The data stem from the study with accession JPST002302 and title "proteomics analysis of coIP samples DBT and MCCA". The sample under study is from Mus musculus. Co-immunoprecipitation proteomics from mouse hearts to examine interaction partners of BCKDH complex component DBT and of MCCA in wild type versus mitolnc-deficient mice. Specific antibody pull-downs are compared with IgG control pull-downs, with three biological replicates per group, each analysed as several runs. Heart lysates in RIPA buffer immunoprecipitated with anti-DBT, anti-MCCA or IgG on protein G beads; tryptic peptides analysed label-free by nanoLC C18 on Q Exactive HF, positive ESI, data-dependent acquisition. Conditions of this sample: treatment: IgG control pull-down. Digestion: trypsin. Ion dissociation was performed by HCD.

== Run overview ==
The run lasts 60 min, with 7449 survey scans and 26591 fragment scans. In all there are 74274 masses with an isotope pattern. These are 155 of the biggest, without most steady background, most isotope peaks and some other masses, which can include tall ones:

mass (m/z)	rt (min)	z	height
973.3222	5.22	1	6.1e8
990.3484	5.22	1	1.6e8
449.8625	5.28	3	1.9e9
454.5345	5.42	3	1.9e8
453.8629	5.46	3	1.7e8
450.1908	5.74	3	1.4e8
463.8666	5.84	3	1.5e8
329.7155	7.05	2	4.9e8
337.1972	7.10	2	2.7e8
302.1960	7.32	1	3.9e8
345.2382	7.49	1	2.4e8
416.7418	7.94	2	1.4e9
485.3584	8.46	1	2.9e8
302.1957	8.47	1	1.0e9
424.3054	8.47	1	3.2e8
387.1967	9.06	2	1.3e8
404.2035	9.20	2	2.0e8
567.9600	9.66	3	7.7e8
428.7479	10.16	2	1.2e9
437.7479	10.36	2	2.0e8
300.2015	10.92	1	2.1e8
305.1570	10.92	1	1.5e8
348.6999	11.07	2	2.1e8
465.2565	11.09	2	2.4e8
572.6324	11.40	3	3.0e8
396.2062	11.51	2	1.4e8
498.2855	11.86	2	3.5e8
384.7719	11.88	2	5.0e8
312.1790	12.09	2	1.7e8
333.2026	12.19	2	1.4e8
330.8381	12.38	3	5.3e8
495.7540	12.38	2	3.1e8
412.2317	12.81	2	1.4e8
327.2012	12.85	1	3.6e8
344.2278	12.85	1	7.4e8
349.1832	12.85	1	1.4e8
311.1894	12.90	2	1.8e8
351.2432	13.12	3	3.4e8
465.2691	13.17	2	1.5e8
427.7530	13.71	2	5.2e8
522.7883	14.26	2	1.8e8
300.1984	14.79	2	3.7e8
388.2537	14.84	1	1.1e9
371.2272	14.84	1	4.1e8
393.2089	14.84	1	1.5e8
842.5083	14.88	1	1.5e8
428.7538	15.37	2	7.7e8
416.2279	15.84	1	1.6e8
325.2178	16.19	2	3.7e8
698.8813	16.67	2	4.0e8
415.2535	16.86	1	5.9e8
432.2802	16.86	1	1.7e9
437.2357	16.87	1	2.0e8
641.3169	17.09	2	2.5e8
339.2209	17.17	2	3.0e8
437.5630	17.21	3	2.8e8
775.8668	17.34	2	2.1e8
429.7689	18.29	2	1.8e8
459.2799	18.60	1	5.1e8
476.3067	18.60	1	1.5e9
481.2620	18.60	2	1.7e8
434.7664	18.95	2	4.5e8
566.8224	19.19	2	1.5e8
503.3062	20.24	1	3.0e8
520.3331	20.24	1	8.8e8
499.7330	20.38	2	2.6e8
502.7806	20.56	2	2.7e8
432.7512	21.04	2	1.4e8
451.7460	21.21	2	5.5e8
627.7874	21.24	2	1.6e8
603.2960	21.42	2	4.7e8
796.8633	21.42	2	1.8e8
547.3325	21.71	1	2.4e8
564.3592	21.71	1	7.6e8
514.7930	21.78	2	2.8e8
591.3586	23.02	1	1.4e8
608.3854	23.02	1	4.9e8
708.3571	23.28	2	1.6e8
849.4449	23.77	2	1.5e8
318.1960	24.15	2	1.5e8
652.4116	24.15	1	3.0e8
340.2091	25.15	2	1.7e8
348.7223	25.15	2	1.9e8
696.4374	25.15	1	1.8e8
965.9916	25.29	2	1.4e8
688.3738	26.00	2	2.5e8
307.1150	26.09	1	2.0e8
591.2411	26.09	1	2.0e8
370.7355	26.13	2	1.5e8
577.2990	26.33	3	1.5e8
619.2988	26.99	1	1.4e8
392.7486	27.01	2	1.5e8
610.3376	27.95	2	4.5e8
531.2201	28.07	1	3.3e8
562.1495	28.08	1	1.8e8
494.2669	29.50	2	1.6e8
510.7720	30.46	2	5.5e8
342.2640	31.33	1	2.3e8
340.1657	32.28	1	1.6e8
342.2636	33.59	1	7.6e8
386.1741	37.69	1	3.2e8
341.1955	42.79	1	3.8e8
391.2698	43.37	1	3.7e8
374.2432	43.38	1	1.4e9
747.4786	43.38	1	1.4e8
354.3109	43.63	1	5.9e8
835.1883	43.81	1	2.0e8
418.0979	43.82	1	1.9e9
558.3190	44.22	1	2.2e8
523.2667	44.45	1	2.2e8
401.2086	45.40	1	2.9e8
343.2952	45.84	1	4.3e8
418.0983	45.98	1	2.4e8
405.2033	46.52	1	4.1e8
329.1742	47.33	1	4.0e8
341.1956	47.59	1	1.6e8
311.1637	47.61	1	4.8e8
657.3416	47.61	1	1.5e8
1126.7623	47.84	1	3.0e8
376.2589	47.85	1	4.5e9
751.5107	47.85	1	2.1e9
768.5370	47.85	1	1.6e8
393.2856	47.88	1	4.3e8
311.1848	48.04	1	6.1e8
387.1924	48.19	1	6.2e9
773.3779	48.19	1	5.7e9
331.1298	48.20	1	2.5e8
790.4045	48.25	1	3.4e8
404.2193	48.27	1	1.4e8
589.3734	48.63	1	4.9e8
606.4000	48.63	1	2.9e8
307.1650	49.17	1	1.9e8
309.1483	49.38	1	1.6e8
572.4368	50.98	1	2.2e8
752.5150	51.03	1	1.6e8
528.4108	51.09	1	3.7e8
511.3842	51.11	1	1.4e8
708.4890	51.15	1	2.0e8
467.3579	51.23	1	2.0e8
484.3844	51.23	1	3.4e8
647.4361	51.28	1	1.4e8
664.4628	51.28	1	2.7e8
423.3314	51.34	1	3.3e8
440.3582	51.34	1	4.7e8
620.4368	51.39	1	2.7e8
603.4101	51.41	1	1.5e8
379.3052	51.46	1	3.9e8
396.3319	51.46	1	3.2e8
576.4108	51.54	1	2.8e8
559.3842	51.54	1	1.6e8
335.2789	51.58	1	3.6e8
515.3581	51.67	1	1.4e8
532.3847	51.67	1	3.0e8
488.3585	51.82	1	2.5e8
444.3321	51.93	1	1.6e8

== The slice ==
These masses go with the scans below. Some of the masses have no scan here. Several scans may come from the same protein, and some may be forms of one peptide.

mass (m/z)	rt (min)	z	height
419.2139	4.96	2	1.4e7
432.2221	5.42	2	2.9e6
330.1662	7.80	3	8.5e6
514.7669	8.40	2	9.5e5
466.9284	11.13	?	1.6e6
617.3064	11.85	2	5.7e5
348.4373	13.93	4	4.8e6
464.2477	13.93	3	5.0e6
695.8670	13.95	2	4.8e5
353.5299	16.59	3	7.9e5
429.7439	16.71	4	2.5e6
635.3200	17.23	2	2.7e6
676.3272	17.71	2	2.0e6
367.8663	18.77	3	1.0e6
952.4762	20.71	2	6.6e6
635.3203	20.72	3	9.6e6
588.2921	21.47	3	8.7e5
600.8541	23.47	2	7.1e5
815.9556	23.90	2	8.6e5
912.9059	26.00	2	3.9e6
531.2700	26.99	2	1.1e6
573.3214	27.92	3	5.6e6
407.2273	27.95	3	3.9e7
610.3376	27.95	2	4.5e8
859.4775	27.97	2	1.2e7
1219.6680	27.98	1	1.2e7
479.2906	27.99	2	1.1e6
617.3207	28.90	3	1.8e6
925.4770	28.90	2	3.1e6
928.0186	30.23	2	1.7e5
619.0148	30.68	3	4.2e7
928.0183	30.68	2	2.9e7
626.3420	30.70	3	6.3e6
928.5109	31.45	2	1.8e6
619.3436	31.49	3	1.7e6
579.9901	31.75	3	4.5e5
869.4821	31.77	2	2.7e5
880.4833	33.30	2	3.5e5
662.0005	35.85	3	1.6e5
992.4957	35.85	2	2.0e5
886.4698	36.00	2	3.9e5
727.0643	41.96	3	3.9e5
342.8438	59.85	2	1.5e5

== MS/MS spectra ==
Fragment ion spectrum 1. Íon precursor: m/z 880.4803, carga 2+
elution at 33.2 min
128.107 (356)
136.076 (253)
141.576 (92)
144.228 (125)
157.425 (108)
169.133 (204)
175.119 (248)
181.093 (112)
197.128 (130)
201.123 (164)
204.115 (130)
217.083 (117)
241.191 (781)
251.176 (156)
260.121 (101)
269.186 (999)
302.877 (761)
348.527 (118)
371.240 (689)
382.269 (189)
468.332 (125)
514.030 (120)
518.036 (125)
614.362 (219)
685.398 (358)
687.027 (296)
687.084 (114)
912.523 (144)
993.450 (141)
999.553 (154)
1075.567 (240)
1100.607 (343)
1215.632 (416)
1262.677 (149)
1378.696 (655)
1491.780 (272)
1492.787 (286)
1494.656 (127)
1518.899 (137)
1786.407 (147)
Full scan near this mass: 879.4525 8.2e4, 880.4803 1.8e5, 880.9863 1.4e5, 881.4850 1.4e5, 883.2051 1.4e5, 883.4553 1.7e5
Fragment annotation: b2 269.186, a2 241.191, y3 371.240, y13 1378.696, y12 1215.632, y7 685.398, a1 128.107, y11 1100.607, y14 isotope 1492.787, y14 1491.780, Imm-Y 136.076, y1 175.119, b9 1075.567, y6 614.362, VP-CO internal 169.133, b3 382.269, b2-H2O 251.176, y10 999.553, y9 912.523, VP internal 197.128, DT internal 217.083
Candidate: (+42.01)-LLIYDTSNLASGVPVR (medium, 70%)
Source protein: Immunoglobulin kappa variable 4-55 (Igkv4-55, A0A0B4J1I9), if the peptide is right

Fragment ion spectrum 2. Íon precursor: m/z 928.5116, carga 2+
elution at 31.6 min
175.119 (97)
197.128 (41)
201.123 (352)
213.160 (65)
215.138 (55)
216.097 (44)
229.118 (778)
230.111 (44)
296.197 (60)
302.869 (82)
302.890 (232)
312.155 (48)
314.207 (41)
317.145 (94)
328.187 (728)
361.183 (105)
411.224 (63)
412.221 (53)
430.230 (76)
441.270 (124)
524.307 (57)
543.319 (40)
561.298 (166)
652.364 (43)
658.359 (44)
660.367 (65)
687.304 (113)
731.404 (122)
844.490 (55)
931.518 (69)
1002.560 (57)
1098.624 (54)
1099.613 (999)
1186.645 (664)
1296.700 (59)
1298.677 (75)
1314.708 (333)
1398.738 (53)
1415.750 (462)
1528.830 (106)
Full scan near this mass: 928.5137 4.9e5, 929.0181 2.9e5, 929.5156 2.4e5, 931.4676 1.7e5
Fragment annotation: y11 1099.613, b2 229.118, b3 328.187, y12 1186.645, y14 1415.750, a2 201.123, y13 1314.708, y5 561.298, b4 441.270, y7 731.404, y15 1528.830, y3 361.183, y1 175.119, TQS internal 317.145, LTQS internal 430.230, y9 931.518, IV internal 213.160, y6 660.367, VLT-H2O internal 296.197, y13-H2O 1296.700, b5-H2O 524.307, y10 1002.560, y8 844.490, LT internal 215.138, QS internal 216.097, TQ internal 230.111, b6-H2O 652.364, VLT internal 314.207, LT-H2O internal 197.128
Candidate: DIVLTQSPASLAVSLGQ(+0.98)R (fairly high, 95%)
Source protein: Ig kappa chain V-III region PC 2880/PC 1229 (P01654)

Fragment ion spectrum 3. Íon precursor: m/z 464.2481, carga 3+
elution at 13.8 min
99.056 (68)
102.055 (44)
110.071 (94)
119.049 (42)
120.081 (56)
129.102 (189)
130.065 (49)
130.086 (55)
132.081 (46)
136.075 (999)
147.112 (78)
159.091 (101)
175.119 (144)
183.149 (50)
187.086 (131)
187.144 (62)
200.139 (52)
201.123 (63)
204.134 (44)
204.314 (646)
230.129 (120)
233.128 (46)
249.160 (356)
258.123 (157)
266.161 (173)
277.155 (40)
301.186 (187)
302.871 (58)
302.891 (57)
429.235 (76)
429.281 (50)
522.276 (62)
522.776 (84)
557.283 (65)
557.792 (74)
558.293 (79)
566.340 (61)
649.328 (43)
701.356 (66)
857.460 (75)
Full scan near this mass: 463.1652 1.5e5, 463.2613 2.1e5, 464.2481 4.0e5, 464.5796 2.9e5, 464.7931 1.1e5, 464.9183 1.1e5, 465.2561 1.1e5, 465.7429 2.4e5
Fragment annotation: Imm-Y 136.075, a2 249.160, y1-H2O 129.102, y3 301.186, HK internal 266.161, AW internal 258.123, AW-CO internal 230.129, Imm-W 159.091, Imm-H 110.071, y9++ isotope 558.293, y1 147.112, y7++ 429.235, y7 857.460, y9++ 557.792, YQHK internal 557.283, y8++ 522.276, y5 566.340, y1-NH3 130.086, y4 429.281, y2 204.134, b2 277.155
Candidate: YIAWYQHKPGK (high, 99%)
Source protein: Anti-CEA 79 single chain Fv (Q921A6)

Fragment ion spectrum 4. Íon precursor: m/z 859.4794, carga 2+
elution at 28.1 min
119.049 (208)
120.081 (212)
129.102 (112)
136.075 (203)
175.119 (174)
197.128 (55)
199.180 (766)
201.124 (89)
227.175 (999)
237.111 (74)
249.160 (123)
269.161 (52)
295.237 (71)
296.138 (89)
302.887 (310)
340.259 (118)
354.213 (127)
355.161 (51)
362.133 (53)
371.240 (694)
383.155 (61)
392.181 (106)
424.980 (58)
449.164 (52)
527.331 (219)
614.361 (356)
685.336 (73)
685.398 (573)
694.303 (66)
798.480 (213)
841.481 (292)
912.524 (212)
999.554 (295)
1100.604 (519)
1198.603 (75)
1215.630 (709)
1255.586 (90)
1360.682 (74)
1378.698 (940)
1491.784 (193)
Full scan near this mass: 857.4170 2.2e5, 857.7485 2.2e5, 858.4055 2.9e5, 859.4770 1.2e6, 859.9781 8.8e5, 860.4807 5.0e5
Fragment annotation: b2 227.175, y13 1378.698, a2 199.180, y12 1215.630, y3 371.240, y7 685.398, y11 1100.604, y6 614.361, y10 999.554, y5 527.331, y8 798.480, y9 912.524, Imm-Y 136.075, y14 1491.784, y1 175.119, y3-NH3 354.213, b3 340.259, IYD internal 392.181, y12-NH3 1198.603, y13-H2O 1360.682, VP internal 197.128
Candidate: LLIYDTSNLASGVPVR (high, 99%)
Source protein: Immunoglobulin kappa variable 4-55 (Igkv4-55, A0A0B4J1I9)

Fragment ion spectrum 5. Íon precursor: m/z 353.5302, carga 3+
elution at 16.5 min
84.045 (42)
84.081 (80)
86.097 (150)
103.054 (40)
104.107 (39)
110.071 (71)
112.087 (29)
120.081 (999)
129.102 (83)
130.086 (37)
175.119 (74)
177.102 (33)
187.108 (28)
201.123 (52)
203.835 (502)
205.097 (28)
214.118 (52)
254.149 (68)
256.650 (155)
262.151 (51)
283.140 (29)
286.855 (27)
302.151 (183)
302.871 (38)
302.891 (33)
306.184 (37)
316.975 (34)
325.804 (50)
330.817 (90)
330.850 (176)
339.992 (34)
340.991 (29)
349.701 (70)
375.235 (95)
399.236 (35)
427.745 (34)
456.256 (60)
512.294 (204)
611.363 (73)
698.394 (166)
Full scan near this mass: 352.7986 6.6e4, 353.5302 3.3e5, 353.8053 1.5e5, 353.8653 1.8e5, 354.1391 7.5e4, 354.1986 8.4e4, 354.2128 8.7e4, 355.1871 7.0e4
Fragment annotation: Imm-F 120.081, y4 512.294, y6 698.394, y4++ 256.650, Imm-L/I 86.097, y3 375.235, y1 175.119, y5 611.363, Imm-H 110.071, y6++ 349.701, y9++ 456.256, LS internal 201.123, GGV internal 214.118, y2 262.151, y5++ 306.184, y7++ 399.236, y8++ 427.745, a2 177.102, Imm-R-NH3 112.087, b2 205.097, VS internal 187.108
Candidate: FGGVSVHLSR (high, 99%)
Source protein: Nucleoside diphosphate-linked moiety X motif 6 (Nudt6, Q8CH40)

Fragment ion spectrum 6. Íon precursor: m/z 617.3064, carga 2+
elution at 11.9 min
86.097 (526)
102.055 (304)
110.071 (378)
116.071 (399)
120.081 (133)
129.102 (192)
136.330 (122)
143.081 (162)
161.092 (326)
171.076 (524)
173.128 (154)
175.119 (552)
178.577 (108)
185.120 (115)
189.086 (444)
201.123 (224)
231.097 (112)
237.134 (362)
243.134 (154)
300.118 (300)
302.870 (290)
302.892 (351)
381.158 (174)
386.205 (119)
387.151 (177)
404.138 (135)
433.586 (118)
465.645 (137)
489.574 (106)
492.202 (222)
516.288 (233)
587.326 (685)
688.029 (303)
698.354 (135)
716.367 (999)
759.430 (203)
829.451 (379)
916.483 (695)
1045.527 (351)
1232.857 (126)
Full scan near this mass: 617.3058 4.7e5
Fragment annotation: y6 716.367, y8 916.483, y5 587.326, y1 175.119, Imm-L/I 86.097, b2-H2O 171.076, b2 189.086, y7 829.451, y9 1045.527, a2 161.092, Imm-E 102.055, b3-H2O 300.118, y4 516.288, SL internal 201.123, b4-H2O 387.151, SL-CO internal 173.128, LQ(+0.98) internal 243.134, TE internal 231.097
Candidate: STESLQ(+0.98)ANVQR (high, 99%)
Source protein: Large ribosomal subunit protein eL13 (Rpl13, P47963)

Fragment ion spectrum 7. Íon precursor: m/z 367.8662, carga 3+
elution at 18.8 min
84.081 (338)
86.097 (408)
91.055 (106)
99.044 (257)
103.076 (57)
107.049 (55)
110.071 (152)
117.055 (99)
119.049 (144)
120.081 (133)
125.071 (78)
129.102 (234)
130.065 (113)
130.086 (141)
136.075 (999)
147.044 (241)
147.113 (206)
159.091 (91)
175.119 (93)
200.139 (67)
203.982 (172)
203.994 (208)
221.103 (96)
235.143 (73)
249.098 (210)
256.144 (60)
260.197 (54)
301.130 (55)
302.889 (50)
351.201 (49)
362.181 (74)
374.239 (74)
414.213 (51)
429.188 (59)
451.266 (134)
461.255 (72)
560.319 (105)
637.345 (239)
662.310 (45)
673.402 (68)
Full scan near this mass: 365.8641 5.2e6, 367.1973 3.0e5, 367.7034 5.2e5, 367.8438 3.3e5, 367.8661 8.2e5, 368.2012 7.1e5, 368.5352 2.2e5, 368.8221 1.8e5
Fragment annotation: Imm-Y 136.075, Imm-L/I 86.097, Imm-K-NH3 84.081, y1-H2O 129.102, y1 147.113, Imm-H 110.071, y1-NH3 130.086, y4 560.319, Imm-W 159.091, y3 374.239, y7-NH3++ 461.255, y5 673.402, b3 429.188, WN internal 301.130, y2 260.197, LWN internal 414.213
Candidate: YQHLWNIK (high, 99%)
Source protein: Glutathione S-transferase kappa 1 (Gstk1, Q9DCM2)

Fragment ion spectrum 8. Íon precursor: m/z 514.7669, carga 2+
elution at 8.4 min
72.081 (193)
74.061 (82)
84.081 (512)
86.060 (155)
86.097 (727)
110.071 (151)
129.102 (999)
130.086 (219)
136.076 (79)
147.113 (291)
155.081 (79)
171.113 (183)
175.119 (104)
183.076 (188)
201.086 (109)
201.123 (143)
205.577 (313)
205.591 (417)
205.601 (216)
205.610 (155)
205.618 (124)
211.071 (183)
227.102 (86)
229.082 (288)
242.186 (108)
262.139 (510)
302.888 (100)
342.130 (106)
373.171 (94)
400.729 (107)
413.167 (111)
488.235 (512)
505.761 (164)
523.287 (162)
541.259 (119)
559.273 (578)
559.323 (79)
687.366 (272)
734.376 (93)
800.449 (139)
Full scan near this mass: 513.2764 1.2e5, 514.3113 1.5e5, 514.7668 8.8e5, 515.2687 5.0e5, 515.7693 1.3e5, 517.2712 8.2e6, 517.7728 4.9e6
Fragment annotation: y1-H2O 129.102, Imm-L/I 86.097, y5 559.273, y4 488.235, Imm-K-NH3 84.081, y2 262.139, y1 147.113, b2 229.082, y6 687.366, y1-NH3 130.086, b2-H2O 211.071, prec-H2O++ 505.761, b5-H2O 523.287, a1 86.060, y7 800.449, y5-H2O 541.259, APED internal 413.167, a2 201.086, IK internal 242.186, y7++ 400.729, PED internal 342.130, y3-H2O 373.171, PE internal 227.102
Candidate: (+42.01)-ADIKAPEDK (fairly high, 90%)
Source protein: ATP synthase F(1) complex subunit gamma, mitochondrial (Atp5f1c, Q91VR2)

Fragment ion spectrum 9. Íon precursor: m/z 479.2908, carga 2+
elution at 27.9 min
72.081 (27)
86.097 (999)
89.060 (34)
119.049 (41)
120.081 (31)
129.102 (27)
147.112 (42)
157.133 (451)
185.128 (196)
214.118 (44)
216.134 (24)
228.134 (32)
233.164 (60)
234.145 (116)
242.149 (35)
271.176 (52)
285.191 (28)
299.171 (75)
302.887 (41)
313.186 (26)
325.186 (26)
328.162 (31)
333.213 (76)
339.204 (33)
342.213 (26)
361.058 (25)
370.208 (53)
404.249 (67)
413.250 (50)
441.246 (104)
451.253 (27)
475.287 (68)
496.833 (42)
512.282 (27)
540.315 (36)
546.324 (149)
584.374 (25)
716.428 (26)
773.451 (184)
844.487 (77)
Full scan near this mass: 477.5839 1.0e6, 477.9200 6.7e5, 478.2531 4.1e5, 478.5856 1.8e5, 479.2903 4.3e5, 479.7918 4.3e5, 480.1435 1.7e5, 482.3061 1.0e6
Fragment annotation: Imm-L/I 86.097, a2 157.133, b2 185.128, y9 773.451, y6 546.324, y2 234.145, y10 844.487, y3 333.213, b4 299.171, y5 475.287, y4 404.249, a4 271.176, AAA internal 214.118, y1 147.112, b3 242.149, GGI internal 228.134, y1-H2O 129.102, Imm-V 72.081, GIAA internal 313.186, y8 716.428, y2-H2O 216.134
Candidate: LAGGIAAAVSK (high, 99%)
Source protein: ADP/ATP translocase 1 (Slc25a4, P48962)

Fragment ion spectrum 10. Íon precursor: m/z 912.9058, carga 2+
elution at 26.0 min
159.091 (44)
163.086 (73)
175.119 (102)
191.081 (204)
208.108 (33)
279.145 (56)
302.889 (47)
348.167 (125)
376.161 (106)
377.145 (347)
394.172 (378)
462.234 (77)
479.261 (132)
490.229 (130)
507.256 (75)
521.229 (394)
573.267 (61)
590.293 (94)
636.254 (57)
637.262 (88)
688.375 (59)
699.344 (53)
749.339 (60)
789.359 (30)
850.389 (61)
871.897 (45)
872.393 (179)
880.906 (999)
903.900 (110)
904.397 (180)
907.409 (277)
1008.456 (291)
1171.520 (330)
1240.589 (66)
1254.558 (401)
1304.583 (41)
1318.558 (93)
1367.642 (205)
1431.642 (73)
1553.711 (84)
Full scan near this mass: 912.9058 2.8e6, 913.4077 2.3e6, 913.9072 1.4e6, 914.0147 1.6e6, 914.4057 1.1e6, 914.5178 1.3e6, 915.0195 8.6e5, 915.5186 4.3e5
Fragment annotation: -
Candidate: unidentified

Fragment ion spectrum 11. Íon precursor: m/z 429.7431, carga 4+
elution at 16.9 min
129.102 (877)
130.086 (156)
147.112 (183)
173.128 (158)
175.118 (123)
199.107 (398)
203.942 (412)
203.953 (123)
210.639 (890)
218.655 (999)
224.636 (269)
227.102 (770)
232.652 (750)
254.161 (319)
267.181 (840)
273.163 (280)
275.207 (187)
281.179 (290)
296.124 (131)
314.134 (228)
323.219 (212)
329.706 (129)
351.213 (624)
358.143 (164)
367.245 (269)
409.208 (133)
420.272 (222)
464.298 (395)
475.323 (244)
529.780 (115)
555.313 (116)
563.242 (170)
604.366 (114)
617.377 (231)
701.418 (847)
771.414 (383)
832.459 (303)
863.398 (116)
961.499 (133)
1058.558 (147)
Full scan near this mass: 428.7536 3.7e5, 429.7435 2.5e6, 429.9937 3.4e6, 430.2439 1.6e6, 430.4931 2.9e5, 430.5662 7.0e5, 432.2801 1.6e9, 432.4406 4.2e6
Fragment annotation: y1-H2O 129.102, y6 701.418, b4++ 232.652, y6++ 351.213, b4 464.298, y7 832.459, b5++ 281.179, b3 367.245, y4 475.323, PES internal 314.134, y2 275.207, y1 147.112, PEM internal 358.143, y1-NH3 130.086, y9 1058.558, y8 961.499, PES-H2O internal 296.124, b6++ 329.706, b3-H2O++ 175.118, PESLK internal 555.313, y9++ 529.780, y5 604.366
Candidate: LPRPPPPEMPESLKK (high, 99%)
Source protein: Solute carrier family 25 member 3 (Slc25a3, Q8VEM8)

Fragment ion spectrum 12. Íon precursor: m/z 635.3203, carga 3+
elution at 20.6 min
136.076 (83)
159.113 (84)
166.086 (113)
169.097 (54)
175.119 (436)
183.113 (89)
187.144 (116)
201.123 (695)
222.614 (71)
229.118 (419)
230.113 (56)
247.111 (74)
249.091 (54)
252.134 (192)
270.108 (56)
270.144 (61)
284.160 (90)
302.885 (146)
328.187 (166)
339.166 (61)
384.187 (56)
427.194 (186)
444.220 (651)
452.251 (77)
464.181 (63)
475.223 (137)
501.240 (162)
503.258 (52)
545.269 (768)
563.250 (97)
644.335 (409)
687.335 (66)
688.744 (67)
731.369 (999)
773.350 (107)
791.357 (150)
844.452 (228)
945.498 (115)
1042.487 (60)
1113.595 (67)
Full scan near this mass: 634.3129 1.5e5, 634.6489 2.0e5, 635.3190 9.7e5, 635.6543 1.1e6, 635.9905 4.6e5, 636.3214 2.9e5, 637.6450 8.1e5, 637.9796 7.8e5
Fragment annotation: y7 731.369, y5 545.269, a2 201.123, y4 444.220, y1 175.119, b2 229.118, y6 644.335, y8 844.452, PAT-H2O internal 252.134, y4-NH3 427.194, b3 328.187, b7 791.357, b4 475.223, y9 945.498, b7-H2O 773.350, VM(+15.99) internal 247.111, y4++ 222.614, y11 1113.595, M(+15.99)TQS internal 464.181, PAT internal 270.144, b10-H2O 1042.487, TQ internal 230.113, QSPA internal 384.187, PGD internal 270.108, M(+15.99)T internal 249.091, PA internal 169.097
Candidate: DIVM(+15.99)TQSPATLSVTPGDR (high, 99%)
Source protein: B2 12-1 anti-human butyrylcholinesterase (BChE) light chain variable region (A0A0M4KPD8)

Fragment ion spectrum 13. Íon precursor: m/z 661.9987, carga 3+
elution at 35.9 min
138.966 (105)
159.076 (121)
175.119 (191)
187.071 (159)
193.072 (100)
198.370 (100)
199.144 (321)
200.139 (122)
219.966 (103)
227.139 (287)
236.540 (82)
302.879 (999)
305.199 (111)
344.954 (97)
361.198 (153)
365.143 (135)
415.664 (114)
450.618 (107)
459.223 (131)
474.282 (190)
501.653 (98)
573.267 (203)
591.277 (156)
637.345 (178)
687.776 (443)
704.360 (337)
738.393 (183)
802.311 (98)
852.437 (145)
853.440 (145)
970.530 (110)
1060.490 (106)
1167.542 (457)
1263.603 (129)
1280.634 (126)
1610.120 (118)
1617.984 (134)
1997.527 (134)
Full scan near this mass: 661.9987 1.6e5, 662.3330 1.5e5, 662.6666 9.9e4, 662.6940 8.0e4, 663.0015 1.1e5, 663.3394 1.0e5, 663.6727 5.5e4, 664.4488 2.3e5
Fragment annotation: y9 1167.542, b6 704.360, a2 199.144, b2 227.139, b5-H2O 573.267, y1 175.119, y3 474.282, y5 738.393, y4 637.345, GE internal 187.071, b5 591.277, y2 361.198, y6 isotope 853.440, y6 852.437, YSN internal 365.143, b4-H2O 459.223, y10-NH3 1263.603, y10 1280.634, GE-CO internal 159.076
Candidate: (+42.01)-ALYSNILGEENTYLWR (fairly high, 85%)
Source protein: Solute carrier family 25 member 3 (Slc25a3, Q8VEM8)

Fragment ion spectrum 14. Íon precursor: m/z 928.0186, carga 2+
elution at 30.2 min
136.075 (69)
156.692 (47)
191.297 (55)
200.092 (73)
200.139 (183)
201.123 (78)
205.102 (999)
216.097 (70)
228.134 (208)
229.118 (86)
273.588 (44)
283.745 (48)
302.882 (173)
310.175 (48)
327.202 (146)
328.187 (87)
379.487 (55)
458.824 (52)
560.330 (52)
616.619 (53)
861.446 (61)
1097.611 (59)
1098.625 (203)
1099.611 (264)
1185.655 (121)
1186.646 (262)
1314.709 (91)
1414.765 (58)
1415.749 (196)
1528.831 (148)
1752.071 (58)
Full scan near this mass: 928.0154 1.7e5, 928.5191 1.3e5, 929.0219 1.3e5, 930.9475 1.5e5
Fragment annotation: b2 228.134, y11 1098.625, y14 1415.749, a2 200.139, y15 1528.831, b3 327.202, y12 1185.655, y13 1314.709, b3-NH3 310.175
Candidate: NIVLTQ(+0.98)SPASLAVSLGQR (low, 45%); alternatively NIVLTQSPASLAVSLGQ(+0.98)R (very low, 35%)
Too few site-determining ions to place the modification firmly.
Source protein: Ig kappa chain V-III region ABPC 22/PC 9245 (P01662), if the peptide is right

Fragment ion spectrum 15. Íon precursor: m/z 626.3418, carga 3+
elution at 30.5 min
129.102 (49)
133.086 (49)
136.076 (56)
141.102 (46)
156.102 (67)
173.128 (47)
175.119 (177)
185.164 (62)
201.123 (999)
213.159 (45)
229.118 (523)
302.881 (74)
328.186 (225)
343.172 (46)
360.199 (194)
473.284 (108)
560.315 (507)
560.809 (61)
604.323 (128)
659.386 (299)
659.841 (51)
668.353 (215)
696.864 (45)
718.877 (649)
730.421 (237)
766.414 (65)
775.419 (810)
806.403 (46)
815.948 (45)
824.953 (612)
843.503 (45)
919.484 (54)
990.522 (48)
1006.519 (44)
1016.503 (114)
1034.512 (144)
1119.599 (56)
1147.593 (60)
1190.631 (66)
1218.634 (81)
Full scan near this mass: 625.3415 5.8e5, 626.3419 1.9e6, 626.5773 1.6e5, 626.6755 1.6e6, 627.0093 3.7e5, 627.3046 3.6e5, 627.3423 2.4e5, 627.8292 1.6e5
Fragment annotation: -
Candidate: no peptide assigned

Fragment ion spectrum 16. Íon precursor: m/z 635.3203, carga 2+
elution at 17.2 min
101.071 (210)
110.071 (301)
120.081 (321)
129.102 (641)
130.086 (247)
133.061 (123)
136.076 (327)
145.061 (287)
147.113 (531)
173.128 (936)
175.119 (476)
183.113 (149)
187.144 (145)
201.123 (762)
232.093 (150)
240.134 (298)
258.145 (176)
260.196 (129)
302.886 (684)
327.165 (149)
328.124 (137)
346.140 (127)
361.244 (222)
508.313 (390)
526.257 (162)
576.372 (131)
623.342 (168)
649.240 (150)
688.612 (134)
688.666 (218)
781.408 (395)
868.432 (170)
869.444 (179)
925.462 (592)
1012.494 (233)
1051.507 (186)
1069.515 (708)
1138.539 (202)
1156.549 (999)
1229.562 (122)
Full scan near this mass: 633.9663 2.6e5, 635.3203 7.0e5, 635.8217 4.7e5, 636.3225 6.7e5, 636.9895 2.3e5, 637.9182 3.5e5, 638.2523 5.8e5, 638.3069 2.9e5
Fragment annotation: y11 1156.549, a2 173.128, b2 201.123, y10 1069.515, y8 925.462, y1 175.119, b3-H2O 240.134, SG internal 145.061, y9 1012.494, y11-H2O 1138.539, y10-H2O 1051.507, b3 258.145, y10-H2O++ 526.257, SGS internal 232.093, b4-H2O 327.165, b2-H2O 183.113
Candidate: ISGSTPC(+71.04)PPPSR (very low, 35%)
Source protein: Xin actin-binding repeat-containing protein 1 (Xirp1, O70373), if the peptide is right

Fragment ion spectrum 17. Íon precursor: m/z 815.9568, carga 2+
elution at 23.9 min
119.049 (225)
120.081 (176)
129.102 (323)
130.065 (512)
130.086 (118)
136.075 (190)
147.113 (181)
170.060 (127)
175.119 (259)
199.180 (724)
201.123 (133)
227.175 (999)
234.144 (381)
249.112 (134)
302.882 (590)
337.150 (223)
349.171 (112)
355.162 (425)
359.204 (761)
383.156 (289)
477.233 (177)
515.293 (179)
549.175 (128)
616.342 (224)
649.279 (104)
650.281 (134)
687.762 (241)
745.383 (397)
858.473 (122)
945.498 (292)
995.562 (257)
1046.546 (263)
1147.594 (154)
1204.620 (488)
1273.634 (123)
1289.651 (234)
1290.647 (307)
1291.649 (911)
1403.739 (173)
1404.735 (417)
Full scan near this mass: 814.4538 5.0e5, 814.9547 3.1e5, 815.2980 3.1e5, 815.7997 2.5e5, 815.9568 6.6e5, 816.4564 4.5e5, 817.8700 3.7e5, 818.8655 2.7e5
Fragment annotation: b2 227.175, y13 1291.649, y3 359.204, a2 199.180, y12 1204.620, y14 1404.735, y7 745.383, y9 945.498, y10 1046.546, y1 175.119, y6 616.342, y5 515.293, y11 1147.594, IS internal 201.123, y13-H2O 1273.634, y8 858.473
Candidate: LLISGTTSLETGVPSR (medium, 75%)

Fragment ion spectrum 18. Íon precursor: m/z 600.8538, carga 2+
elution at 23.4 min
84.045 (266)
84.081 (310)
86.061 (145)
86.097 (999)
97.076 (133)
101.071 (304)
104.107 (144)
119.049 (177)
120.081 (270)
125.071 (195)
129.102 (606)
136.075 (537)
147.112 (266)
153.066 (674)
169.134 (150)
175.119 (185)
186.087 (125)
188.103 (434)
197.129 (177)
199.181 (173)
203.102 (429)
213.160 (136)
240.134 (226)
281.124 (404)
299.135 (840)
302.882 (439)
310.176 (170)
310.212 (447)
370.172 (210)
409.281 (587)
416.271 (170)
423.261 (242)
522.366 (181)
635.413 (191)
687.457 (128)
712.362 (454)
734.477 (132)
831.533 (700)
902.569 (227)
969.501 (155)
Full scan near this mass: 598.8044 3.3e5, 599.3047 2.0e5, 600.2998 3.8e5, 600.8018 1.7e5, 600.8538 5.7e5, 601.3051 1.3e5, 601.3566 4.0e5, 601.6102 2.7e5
Fragment annotation: -
Candidate: no confident match

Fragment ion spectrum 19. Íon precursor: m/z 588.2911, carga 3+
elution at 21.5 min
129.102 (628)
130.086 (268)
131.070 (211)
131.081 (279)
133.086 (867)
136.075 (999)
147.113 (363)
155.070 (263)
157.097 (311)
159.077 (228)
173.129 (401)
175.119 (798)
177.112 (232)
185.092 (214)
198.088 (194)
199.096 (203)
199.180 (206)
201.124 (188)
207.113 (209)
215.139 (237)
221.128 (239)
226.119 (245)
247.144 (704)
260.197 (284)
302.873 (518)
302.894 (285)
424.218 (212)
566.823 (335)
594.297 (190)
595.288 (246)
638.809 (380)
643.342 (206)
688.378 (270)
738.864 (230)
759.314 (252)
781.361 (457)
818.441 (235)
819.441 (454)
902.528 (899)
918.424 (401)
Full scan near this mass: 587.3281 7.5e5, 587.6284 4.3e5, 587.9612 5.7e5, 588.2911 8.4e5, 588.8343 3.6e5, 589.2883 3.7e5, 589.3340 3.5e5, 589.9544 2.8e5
Fragment annotation: Imm-Y 136.075, y1 175.119, y5 781.361, y6 918.424, y10++ 638.809, a2 131.081, y4 595.288, y12++ 738.864, b2 159.077
Candidate: ASQSIGTSIHWYQQ(+0.98)R (low, 55%); alternatively ASQSIGTSIHWYQ(+0.98)QR (low, 40%)
Too few site-determining ions to place the modification firmly.
Source protein: Immunoglobulin kappa variable 5-48 (Igkv5-48, P01642)

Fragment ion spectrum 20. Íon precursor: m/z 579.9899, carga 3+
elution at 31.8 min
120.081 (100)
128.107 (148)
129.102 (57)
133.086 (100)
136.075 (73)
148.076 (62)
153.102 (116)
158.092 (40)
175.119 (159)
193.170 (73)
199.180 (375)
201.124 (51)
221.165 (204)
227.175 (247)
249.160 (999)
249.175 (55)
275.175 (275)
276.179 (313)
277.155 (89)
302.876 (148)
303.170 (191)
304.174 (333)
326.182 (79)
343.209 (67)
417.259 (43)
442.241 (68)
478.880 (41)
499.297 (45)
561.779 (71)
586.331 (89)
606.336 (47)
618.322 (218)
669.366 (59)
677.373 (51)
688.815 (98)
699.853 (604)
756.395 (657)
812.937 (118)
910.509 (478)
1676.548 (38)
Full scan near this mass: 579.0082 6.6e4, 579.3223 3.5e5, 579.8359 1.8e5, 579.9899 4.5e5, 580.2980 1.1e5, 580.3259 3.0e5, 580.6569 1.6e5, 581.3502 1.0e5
Fragment annotation: IY-CO internal 249.160, y14++ 756.395, y13++ 699.853, a2 199.180, b2 227.175, y12++ 618.322, y1 175.119, y15++ 812.937, IY internal 277.155, y6 586.331, y3-NH3 326.182, Imm-Y 136.075, y11++ 561.779, y3 343.209, y5 499.297, y1-NH3 158.092
Candidate: LLIYLASNLESGVPAR, carrying a sodium ion in place of a proton (+21.982 Da) at an undetermined site (fairly high, 90%)
Source protein: Ig kappa chain V-III region ABPC 22/PC 9245 (P01662)

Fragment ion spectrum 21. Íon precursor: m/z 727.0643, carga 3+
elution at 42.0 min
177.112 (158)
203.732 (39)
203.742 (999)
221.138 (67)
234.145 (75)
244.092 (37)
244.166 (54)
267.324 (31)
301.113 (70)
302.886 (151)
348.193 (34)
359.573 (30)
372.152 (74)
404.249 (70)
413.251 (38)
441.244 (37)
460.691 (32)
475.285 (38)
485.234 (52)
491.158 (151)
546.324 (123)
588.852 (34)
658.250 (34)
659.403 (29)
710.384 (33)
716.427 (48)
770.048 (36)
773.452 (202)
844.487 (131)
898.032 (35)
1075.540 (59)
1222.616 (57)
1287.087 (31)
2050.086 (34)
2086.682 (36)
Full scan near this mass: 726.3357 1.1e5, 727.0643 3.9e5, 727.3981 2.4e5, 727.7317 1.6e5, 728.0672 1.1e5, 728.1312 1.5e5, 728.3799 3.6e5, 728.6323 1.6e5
Relative to scan 9, this peptide measures about 1221.60 Da heavier. The peaks in common include scan 9's y2, y4, y5, y6, y8, y9 and y10.
Fragment annotation: y9 773.452, y10 844.487, y6 546.324, y2 234.145, b4 372.152, y4 404.249, b3 301.113, b10 1075.540, b11 1222.616, b5 485.234, y8 716.427, y5 475.285, LSF internal 348.193, y7 659.403
Candidate: GDQALSFLKDFLAGGIAAAVSK (high, 99%)
Source protein: ADP/ATP translocase 1 (Slc25a4, P48962)

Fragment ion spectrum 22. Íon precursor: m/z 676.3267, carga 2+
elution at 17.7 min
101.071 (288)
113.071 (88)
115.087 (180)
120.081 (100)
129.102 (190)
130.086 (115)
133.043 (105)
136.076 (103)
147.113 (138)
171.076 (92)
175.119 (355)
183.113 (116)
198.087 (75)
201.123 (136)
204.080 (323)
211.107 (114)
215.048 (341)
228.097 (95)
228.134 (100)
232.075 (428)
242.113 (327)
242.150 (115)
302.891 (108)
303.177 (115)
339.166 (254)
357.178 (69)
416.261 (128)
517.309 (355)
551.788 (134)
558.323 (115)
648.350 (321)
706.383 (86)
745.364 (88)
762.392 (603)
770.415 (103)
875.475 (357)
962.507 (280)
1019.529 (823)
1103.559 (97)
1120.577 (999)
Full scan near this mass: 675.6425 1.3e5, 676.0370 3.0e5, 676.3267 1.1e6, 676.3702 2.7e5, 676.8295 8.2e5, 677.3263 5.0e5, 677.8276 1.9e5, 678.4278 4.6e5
Fragment annotation: y10 1120.577, y9 1019.529, y6 762.392, b2 232.075, y7 875.475, y4 517.309, y1 175.119, a2 204.080, y5 648.350, Imm-Q 101.071, y8 962.507, SL internal 201.123, y10-H2O++ 551.788, y3 416.261, SL-H2O internal 183.113, LQ internal 242.150, y2 303.177, Imm-C(cam) 133.043, LN internal 228.134, y10-NH3 1103.559, y6-NH3 745.364
Candidate: AC(+57.02)TGSLNMTLQR (high, 99%)
Source protein: Isoform 2 of PDZ and LIM domain protein 5 (Pdlim5, Q8CI51-2) (or a close relative)

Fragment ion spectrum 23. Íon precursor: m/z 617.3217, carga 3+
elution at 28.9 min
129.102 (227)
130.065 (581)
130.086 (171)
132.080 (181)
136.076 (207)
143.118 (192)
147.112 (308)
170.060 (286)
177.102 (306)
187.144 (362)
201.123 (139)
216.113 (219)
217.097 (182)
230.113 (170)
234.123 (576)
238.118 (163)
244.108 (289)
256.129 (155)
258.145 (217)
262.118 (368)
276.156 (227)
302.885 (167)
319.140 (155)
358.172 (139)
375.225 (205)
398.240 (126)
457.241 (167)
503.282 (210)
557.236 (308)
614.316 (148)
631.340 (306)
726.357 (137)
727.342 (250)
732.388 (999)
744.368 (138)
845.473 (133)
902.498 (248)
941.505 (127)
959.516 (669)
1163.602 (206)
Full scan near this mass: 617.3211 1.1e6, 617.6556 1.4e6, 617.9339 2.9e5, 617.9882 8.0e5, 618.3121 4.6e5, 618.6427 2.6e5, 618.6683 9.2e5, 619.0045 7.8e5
Fragment annotation: y6 732.388, y9 959.516, a2 234.123, b2 262.118, b6-NH3 557.236, y1 147.112, y5 631.340, b2-H2O 244.108, b8-NH3 727.342, y8 902.498, y2 276.156, y1-H2O 129.102, y2-H2O 258.145, y4 503.282, y11 1163.602, y3 375.225, y1-NH3 130.086, TQ internal 230.113, TQQV internal 457.241, GPT-H2O internal 238.118, GPT internal 256.129, b3 319.140, y5-NH3 614.316, TQQ internal 358.172, b8 744.368, b8-H2O 726.357, y7 845.473, y9-H2O 941.505
Candidate: NFGPTGIGFGGLTQQVEK (high, 99%)
Source protein: Cysteine and glycine-rich protein 3 (Csrp3, P50462)

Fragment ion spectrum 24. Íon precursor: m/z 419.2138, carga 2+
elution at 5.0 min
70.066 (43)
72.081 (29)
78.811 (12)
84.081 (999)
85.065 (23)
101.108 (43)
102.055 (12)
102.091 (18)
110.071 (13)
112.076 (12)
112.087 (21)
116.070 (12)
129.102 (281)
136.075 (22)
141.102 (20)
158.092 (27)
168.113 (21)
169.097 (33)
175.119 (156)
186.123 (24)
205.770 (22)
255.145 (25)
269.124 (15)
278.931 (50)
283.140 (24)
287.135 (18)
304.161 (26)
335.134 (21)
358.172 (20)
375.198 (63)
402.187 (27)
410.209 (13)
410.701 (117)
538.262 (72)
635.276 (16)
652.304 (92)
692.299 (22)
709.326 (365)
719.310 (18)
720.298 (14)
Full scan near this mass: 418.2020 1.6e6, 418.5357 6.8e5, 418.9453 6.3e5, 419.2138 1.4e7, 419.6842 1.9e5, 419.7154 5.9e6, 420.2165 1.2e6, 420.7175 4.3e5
Fragment annotation: Imm-K-NH3 84.081, y6 709.326, y1 175.119, prec-NH3++ 410.701, y5 652.304, y4 538.262, y3 375.198, a1 101.108, b2-NH3 169.097, y1-NH3 158.092, y2 304.161, b3-NH3 283.140, b2 186.123, Imm-Y 136.075, y6-NH3 692.299, b2-H2O 168.113, Imm-R-NH3 112.087, GNY internal 335.134, y3-NH3 358.172, y2-NH3 287.135, y5-NH3 635.276, prec-H2O++ 410.209, Imm-E 102.055
Candidate: KGNYAER (high, 99%)
Source protein: Histone H2A.J (H2aj, Q8R1M2) (or a close relative)

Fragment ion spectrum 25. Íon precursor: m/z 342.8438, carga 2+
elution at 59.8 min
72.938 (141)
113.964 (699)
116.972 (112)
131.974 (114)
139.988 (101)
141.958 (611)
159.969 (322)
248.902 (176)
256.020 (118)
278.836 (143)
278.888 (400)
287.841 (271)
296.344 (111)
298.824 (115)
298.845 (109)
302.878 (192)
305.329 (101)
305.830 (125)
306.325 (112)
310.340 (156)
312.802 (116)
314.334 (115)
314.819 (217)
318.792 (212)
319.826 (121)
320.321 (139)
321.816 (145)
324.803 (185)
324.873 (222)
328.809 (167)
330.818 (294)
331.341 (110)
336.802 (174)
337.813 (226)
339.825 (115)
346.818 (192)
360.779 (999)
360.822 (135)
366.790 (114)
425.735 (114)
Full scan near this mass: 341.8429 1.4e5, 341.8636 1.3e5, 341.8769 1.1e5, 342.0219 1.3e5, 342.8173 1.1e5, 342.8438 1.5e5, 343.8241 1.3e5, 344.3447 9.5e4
Fragment annotation: -
Candidate: unassigned

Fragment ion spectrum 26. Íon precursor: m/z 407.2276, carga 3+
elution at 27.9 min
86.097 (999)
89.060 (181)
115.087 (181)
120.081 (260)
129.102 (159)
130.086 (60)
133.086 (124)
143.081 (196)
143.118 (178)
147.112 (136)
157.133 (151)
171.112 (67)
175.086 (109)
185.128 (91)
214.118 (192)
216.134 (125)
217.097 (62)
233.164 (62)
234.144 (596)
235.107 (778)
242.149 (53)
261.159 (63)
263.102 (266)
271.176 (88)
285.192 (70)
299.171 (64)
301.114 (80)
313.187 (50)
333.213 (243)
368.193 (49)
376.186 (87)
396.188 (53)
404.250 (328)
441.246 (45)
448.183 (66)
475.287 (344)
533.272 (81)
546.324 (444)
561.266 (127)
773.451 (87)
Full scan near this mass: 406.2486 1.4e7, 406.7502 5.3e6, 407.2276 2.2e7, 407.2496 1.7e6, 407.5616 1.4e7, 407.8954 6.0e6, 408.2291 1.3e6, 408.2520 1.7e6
Against scan 9, this peptide measures about 262.09 Da heavier. The peaks in common include that scan's y1, y2, y3, y4, y5, y6 and y9. Shifted by that mass: that scan's b4 to 561.266 (b6 here).
Fragment annotation: Imm-L/I 86.097, a2 235.107, y2 234.144, y6 546.324, y5 475.287, y4 404.250, b2 263.102, Imm-F 120.081, y3 333.213, AA internal 143.081, AAA internal 214.118, AA-CO internal 115.087, GI-CO internal 143.118, y1-H2O 129.102, LA-CO internal 157.133, y1 147.112, b6 561.266, y2-H2O 216.134, LA internal 185.128, b3 376.186, y9 773.451, a6 533.272, GI internal 171.112, LAGG internal 299.171, FL internal 261.159, FL-CO internal 233.164, y1-NH3 130.086, LAG internal 242.149, GIAA internal 313.187
Candidate: DFLAGGIAAAVSK (high, 99%)
Source protein: ADP/ATP translocase 1 (Slc25a4, P48962)

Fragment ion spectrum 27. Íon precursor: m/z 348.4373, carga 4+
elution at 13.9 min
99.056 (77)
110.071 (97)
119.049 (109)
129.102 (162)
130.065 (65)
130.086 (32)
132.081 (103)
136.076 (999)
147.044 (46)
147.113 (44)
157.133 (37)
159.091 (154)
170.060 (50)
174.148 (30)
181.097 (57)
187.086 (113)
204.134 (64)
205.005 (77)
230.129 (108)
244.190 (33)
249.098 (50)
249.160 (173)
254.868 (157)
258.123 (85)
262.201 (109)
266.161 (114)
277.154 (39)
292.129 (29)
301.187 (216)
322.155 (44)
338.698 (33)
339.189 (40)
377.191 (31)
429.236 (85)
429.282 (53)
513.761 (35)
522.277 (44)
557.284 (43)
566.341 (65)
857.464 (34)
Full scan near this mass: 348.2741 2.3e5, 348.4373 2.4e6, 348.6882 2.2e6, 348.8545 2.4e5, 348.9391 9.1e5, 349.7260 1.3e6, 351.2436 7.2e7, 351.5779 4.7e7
Same neutral mass as scan 3, at another charge and at about the same time. Shared peaks include scan 3's y1, y2, y3, y4, y5, y7, y7++ and y8++.
Fragment annotation: Imm-Y 136.076, y3 301.187, a2 249.160, y1-H2O 129.102, Imm-W 159.091, HK internal 266.161, AW-CO internal 230.129, Imm-H 110.071, AW internal 258.123, y7++ 429.236, y5 566.341, y2 204.134, y4 429.282, y1 147.113, y8++ 522.277, YQHK internal 557.284, y6-NH3++ 339.189, b2 277.154, y8-NH3++ 513.761, y7 857.464, y1-NH3 130.086, YQ internal 292.129
Candidate: YIAWYQHKPGK (high, 99%)
Source protein: Anti-CEA 79 single chain Fv (Q921A6)

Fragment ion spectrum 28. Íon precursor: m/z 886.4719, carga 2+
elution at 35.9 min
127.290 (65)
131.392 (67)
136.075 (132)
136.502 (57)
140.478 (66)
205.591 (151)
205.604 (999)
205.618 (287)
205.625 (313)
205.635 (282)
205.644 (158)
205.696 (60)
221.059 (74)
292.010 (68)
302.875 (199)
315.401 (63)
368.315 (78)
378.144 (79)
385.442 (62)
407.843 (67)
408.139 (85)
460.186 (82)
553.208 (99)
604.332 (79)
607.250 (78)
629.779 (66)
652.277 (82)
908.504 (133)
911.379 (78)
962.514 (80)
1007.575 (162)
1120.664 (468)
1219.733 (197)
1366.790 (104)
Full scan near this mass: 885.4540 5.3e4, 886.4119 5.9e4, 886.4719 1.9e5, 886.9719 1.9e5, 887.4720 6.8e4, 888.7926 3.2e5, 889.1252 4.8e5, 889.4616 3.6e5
Fragment annotation: y9 1120.664, y10 1219.733, y8 1007.575, y7 908.504, Imm-Y 136.075, y11 1366.790, b6 553.208, YDE internal 408.139, b7 652.277, b2 221.059
Candidate: GM(+31.99)GGAFVLVLYDEIKK (low, 40%)
Source protein: ADP/ATP translocase 1 (Slc25a4, P48962) (or a close relative), if the peptide is right

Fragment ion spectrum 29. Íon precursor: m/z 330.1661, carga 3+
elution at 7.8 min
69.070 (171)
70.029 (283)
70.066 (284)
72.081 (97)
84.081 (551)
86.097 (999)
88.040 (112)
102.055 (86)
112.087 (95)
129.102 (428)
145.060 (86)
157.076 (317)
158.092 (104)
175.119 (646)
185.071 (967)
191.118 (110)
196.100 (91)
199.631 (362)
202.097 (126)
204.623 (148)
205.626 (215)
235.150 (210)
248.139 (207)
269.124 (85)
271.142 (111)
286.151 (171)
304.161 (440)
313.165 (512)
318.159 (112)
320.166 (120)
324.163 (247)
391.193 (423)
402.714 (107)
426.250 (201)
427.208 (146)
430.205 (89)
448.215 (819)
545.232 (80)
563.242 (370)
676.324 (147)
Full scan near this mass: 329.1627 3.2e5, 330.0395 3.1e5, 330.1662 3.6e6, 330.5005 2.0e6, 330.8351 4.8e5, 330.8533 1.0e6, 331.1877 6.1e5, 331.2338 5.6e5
Fragment annotation: y4 448.215, y1 175.119, y2 304.161, y3 391.193, y5 563.242, Imm-P 70.066, prec-H2O+++ 324.163, b4 426.250, y2-H2O 286.151, b4-H2O++ 204.623, Imm-D 88.040, b5++ 271.142, y1-NH3 158.092, Imm-R-NH3 112.087, y3++ 196.100, y4-H2O 430.205, Imm-E 102.055, y5-H2O 545.232
Candidate: RATPDGSER (high, 98%)
Source protein: Hexokinase-3 (Hk3, Q3TRM8)

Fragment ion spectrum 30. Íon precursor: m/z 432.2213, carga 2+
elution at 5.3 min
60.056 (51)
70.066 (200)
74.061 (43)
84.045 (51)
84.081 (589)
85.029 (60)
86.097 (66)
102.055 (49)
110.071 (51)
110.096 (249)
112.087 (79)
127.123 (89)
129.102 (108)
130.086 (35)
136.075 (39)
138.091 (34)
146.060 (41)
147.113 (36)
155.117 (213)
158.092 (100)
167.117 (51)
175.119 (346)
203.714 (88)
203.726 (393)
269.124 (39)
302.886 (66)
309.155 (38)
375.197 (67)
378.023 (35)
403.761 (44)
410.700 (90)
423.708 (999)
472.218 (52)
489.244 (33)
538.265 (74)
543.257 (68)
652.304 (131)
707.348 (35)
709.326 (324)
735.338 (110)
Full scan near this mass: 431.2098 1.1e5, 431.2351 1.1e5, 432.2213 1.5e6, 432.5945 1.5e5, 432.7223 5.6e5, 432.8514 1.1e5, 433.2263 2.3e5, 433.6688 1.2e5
Relative to scan 24, the neutral mass is about 26.01 Da heavier. The peaks in common include that scan's y1, y3, y4, y5 and y6.
Fragment annotation: prec-NH3++ 423.708, Imm-K-NH3 84.081, y1 175.119, y6 709.326, b1 155.117, y5 652.304, y1-NH3 158.092, a1 127.123, Imm-R-NH3 112.087, y4 538.265, b5-NH3 543.257, y3 375.197, b4-NH3 472.218, Imm-E-H2O 84.045, Imm-E 102.055, Imm-Y 136.075, b3-NH3 309.155, b4 489.244
Candidate: (+26.02)-KGNYAER (fairly high, 90%)
Source protein: Histone H2A.J (H2aj, Q8R1M2) (or a close relative)

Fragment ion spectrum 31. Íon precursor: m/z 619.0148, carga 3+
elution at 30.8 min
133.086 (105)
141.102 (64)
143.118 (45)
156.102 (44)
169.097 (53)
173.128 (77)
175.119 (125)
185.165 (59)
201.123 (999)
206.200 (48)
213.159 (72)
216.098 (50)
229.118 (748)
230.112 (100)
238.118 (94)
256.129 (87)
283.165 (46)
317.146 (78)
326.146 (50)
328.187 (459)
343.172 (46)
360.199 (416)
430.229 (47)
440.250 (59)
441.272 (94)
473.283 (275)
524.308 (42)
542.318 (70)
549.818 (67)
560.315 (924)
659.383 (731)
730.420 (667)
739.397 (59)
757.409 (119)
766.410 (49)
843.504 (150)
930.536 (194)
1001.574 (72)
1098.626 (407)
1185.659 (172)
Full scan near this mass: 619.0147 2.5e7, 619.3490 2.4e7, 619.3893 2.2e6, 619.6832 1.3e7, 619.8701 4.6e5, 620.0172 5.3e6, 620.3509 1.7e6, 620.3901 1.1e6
Against scan 2, the neutral mass is about 0.99 Da lighter. Shared peaks include scan 2's b2, b3, b4 and y1. Shifted by that mass: that scan's y3 to 360.199, y5 to 560.315, y6 to 659.383, y7 to 730.420, y8 to 843.504.
Fragment annotation: a2 201.123, y5 560.315, b2 229.118, y6 659.383, y7 730.420, b3 328.187, y3 360.199, y11 1098.626, y4 473.283, y9 930.536, y12 1185.659, y8 843.504, y1 175.119, b7 757.409, TQ internal 230.112, b4 441.272, SPA-H2O internal 238.118, SPA internal 256.129, TQS internal 317.146, y10 1001.574, IV internal 213.159, b5 542.318, y11++ 549.818, PA-CO internal 141.102, PASLA internal 440.250, IV-CO internal 185.165, b7-H2O 739.397, PA internal 169.097, QS internal 216.098, LTQS internal 430.229, y3-NH3 343.172, b5-H2O 524.308
Candidate: DIVLTQSPASLAVSLGQR (high, 99%)
Source protein: Ig kappa chain V-III region PC 2880/PC 1229 (P01654)

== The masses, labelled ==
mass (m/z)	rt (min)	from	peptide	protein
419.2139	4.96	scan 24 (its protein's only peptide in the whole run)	KGNYAER	H2aj (or a close relative) (rests on one peptide)
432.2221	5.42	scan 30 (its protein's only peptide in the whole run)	(+26.02)-KGNYAER	H2aj (or a close relative) (rests on one peptide)
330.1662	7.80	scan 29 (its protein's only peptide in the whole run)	RATPDGSER	Hk3 (rests on one peptide)
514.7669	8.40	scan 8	(+42.01)-ADIKAPEDK	Atp5f1c
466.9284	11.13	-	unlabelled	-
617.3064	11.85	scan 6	STESLQ(+0.98)ANVQR	Rpl13
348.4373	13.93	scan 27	YIAWYQHKPGK	Anti-CEA 79 single chain Fv (Q921A6)
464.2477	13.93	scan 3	YIAWYQHKPGK	Anti-CEA 79 single chain Fv (Q921A6)
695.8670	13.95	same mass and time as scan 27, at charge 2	YIAWYQHKPGK	Anti-CEA 79 single chain Fv (Q921A6)
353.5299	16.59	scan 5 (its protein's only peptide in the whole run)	FGGVSVHLSR	Nudt6 (rests on one peptide)
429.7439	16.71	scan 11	LPRPPPPEMPESLKK	Slc25a3
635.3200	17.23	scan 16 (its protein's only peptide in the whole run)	ISGSTPC(+71.04)PPPSR (only a guess)	Xirp1, if the peptide is right (rests on one peptide)
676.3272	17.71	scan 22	AC(+57.02)TGSLNMTLQR	Pdlim5 (or a close relative)
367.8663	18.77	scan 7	YQHLWNIK	Gstk1
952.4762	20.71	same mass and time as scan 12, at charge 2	DIVM(+15.99)TQSPATLSVTPGDR	B2 12-1 anti-human butyrylcholinesterase (BChE) light chain variable region (A0A0M4KPD8)
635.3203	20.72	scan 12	DIVM(+15.99)TQSPATLSVTPGDR	B2 12-1 anti-human butyrylcholinesterase (BChE) light chain variable region (A0A0M4KPD8)
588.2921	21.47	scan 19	ASQSIGTSIHWYQQ(+0.98)R (site uncertain)	Igkv5-48
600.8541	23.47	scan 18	unlabelled	-
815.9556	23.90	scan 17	LLISGTTSLETGVPSR (uncertain)	-
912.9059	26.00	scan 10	unlabelled	-
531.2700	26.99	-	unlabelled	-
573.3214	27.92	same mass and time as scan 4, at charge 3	LLIYDTSNLASGVPVR	Igkv4-55
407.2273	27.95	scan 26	DFLAGGIAAAVSK	Slc25a4
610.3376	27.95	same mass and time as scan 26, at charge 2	DFLAGGIAAAVSK	Slc25a4
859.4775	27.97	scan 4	LLIYDTSNLASGVPVR	Igkv4-55
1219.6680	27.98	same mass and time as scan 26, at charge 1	DFLAGGIAAAVSK	Slc25a4
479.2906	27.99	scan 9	LAGGIAAAVSK	Slc25a4
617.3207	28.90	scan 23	NFGPTGIGFGGLTQQVEK	Csrp3
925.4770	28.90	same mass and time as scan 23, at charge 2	NFGPTGIGFGGLTQQVEK	Csrp3
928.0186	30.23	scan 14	NIVLTQ(+0.98)SPASLAVSLGQR (only a guess)	Ig kappa chain V-III region ABPC 22/PC 9245 (P01662), if the peptide is right
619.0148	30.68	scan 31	DIVLTQSPASLAVSLGQR	Ig kappa chain V-III region PC 2880/PC 1229 (P01654)
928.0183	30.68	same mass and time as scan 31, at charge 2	DIVLTQSPASLAVSLGQR	Ig kappa chain V-III region PC 2880/PC 1229 (P01654)
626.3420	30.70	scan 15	unlabelled	-
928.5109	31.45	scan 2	DIVLTQSPASLAVSLGQ(+0.98)R	Ig kappa chain V-III region PC 2880/PC 1229 (P01654)
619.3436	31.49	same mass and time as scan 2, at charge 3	DIVLTQSPASLAVSLGQ(+0.98)R	Ig kappa chain V-III region PC 2880/PC 1229 (P01654)
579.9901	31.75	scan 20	LLIYLASNLESGVPAR + a sodium ion in place of a proton (+21.982 Da) (site open)	Ig kappa chain V-III region ABPC 22/PC 9245 (P01662)
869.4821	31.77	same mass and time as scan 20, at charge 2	LLIYLASNLESGVPAR, carrying a sodium ion in place of a proton (+21.982 Da) at an undetermined site	Ig kappa chain V-III region ABPC 22/PC 9245 (P01662)
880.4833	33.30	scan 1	(+42.01)-LLIYDTSNLASGVPVR (uncertain)	Igkv4-55, if the peptide is right
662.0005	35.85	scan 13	(+42.01)-ALYSNILGEENTYLWR	Slc25a3
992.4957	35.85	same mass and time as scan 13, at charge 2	(+42.01)-ALYSNILGEENTYLWR	Slc25a3
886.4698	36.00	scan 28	GM(+31.99)GGAFVLVLYDEIKK (only a guess)	Slc25a4 (or a close relative), if the peptide is right
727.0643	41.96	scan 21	GDQALSFLKDFLAGGIAAAVSK	Slc25a4
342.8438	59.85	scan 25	unlabelled	-

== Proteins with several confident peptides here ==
- Scans 9, 21 and 26: 3 peptides of ADP/ATP translocase 1 (Slc25a4, P48962). These scans cover residues 2-23 of its 298 residues. Scan 28 may belong here too.
- Scans 11 and 13: 2 peptides of Solute carrier family 25 member 3 (Slc25a3, Q8VEM8). These scans cover residues 141-156 and 337-351 of its 357 residues.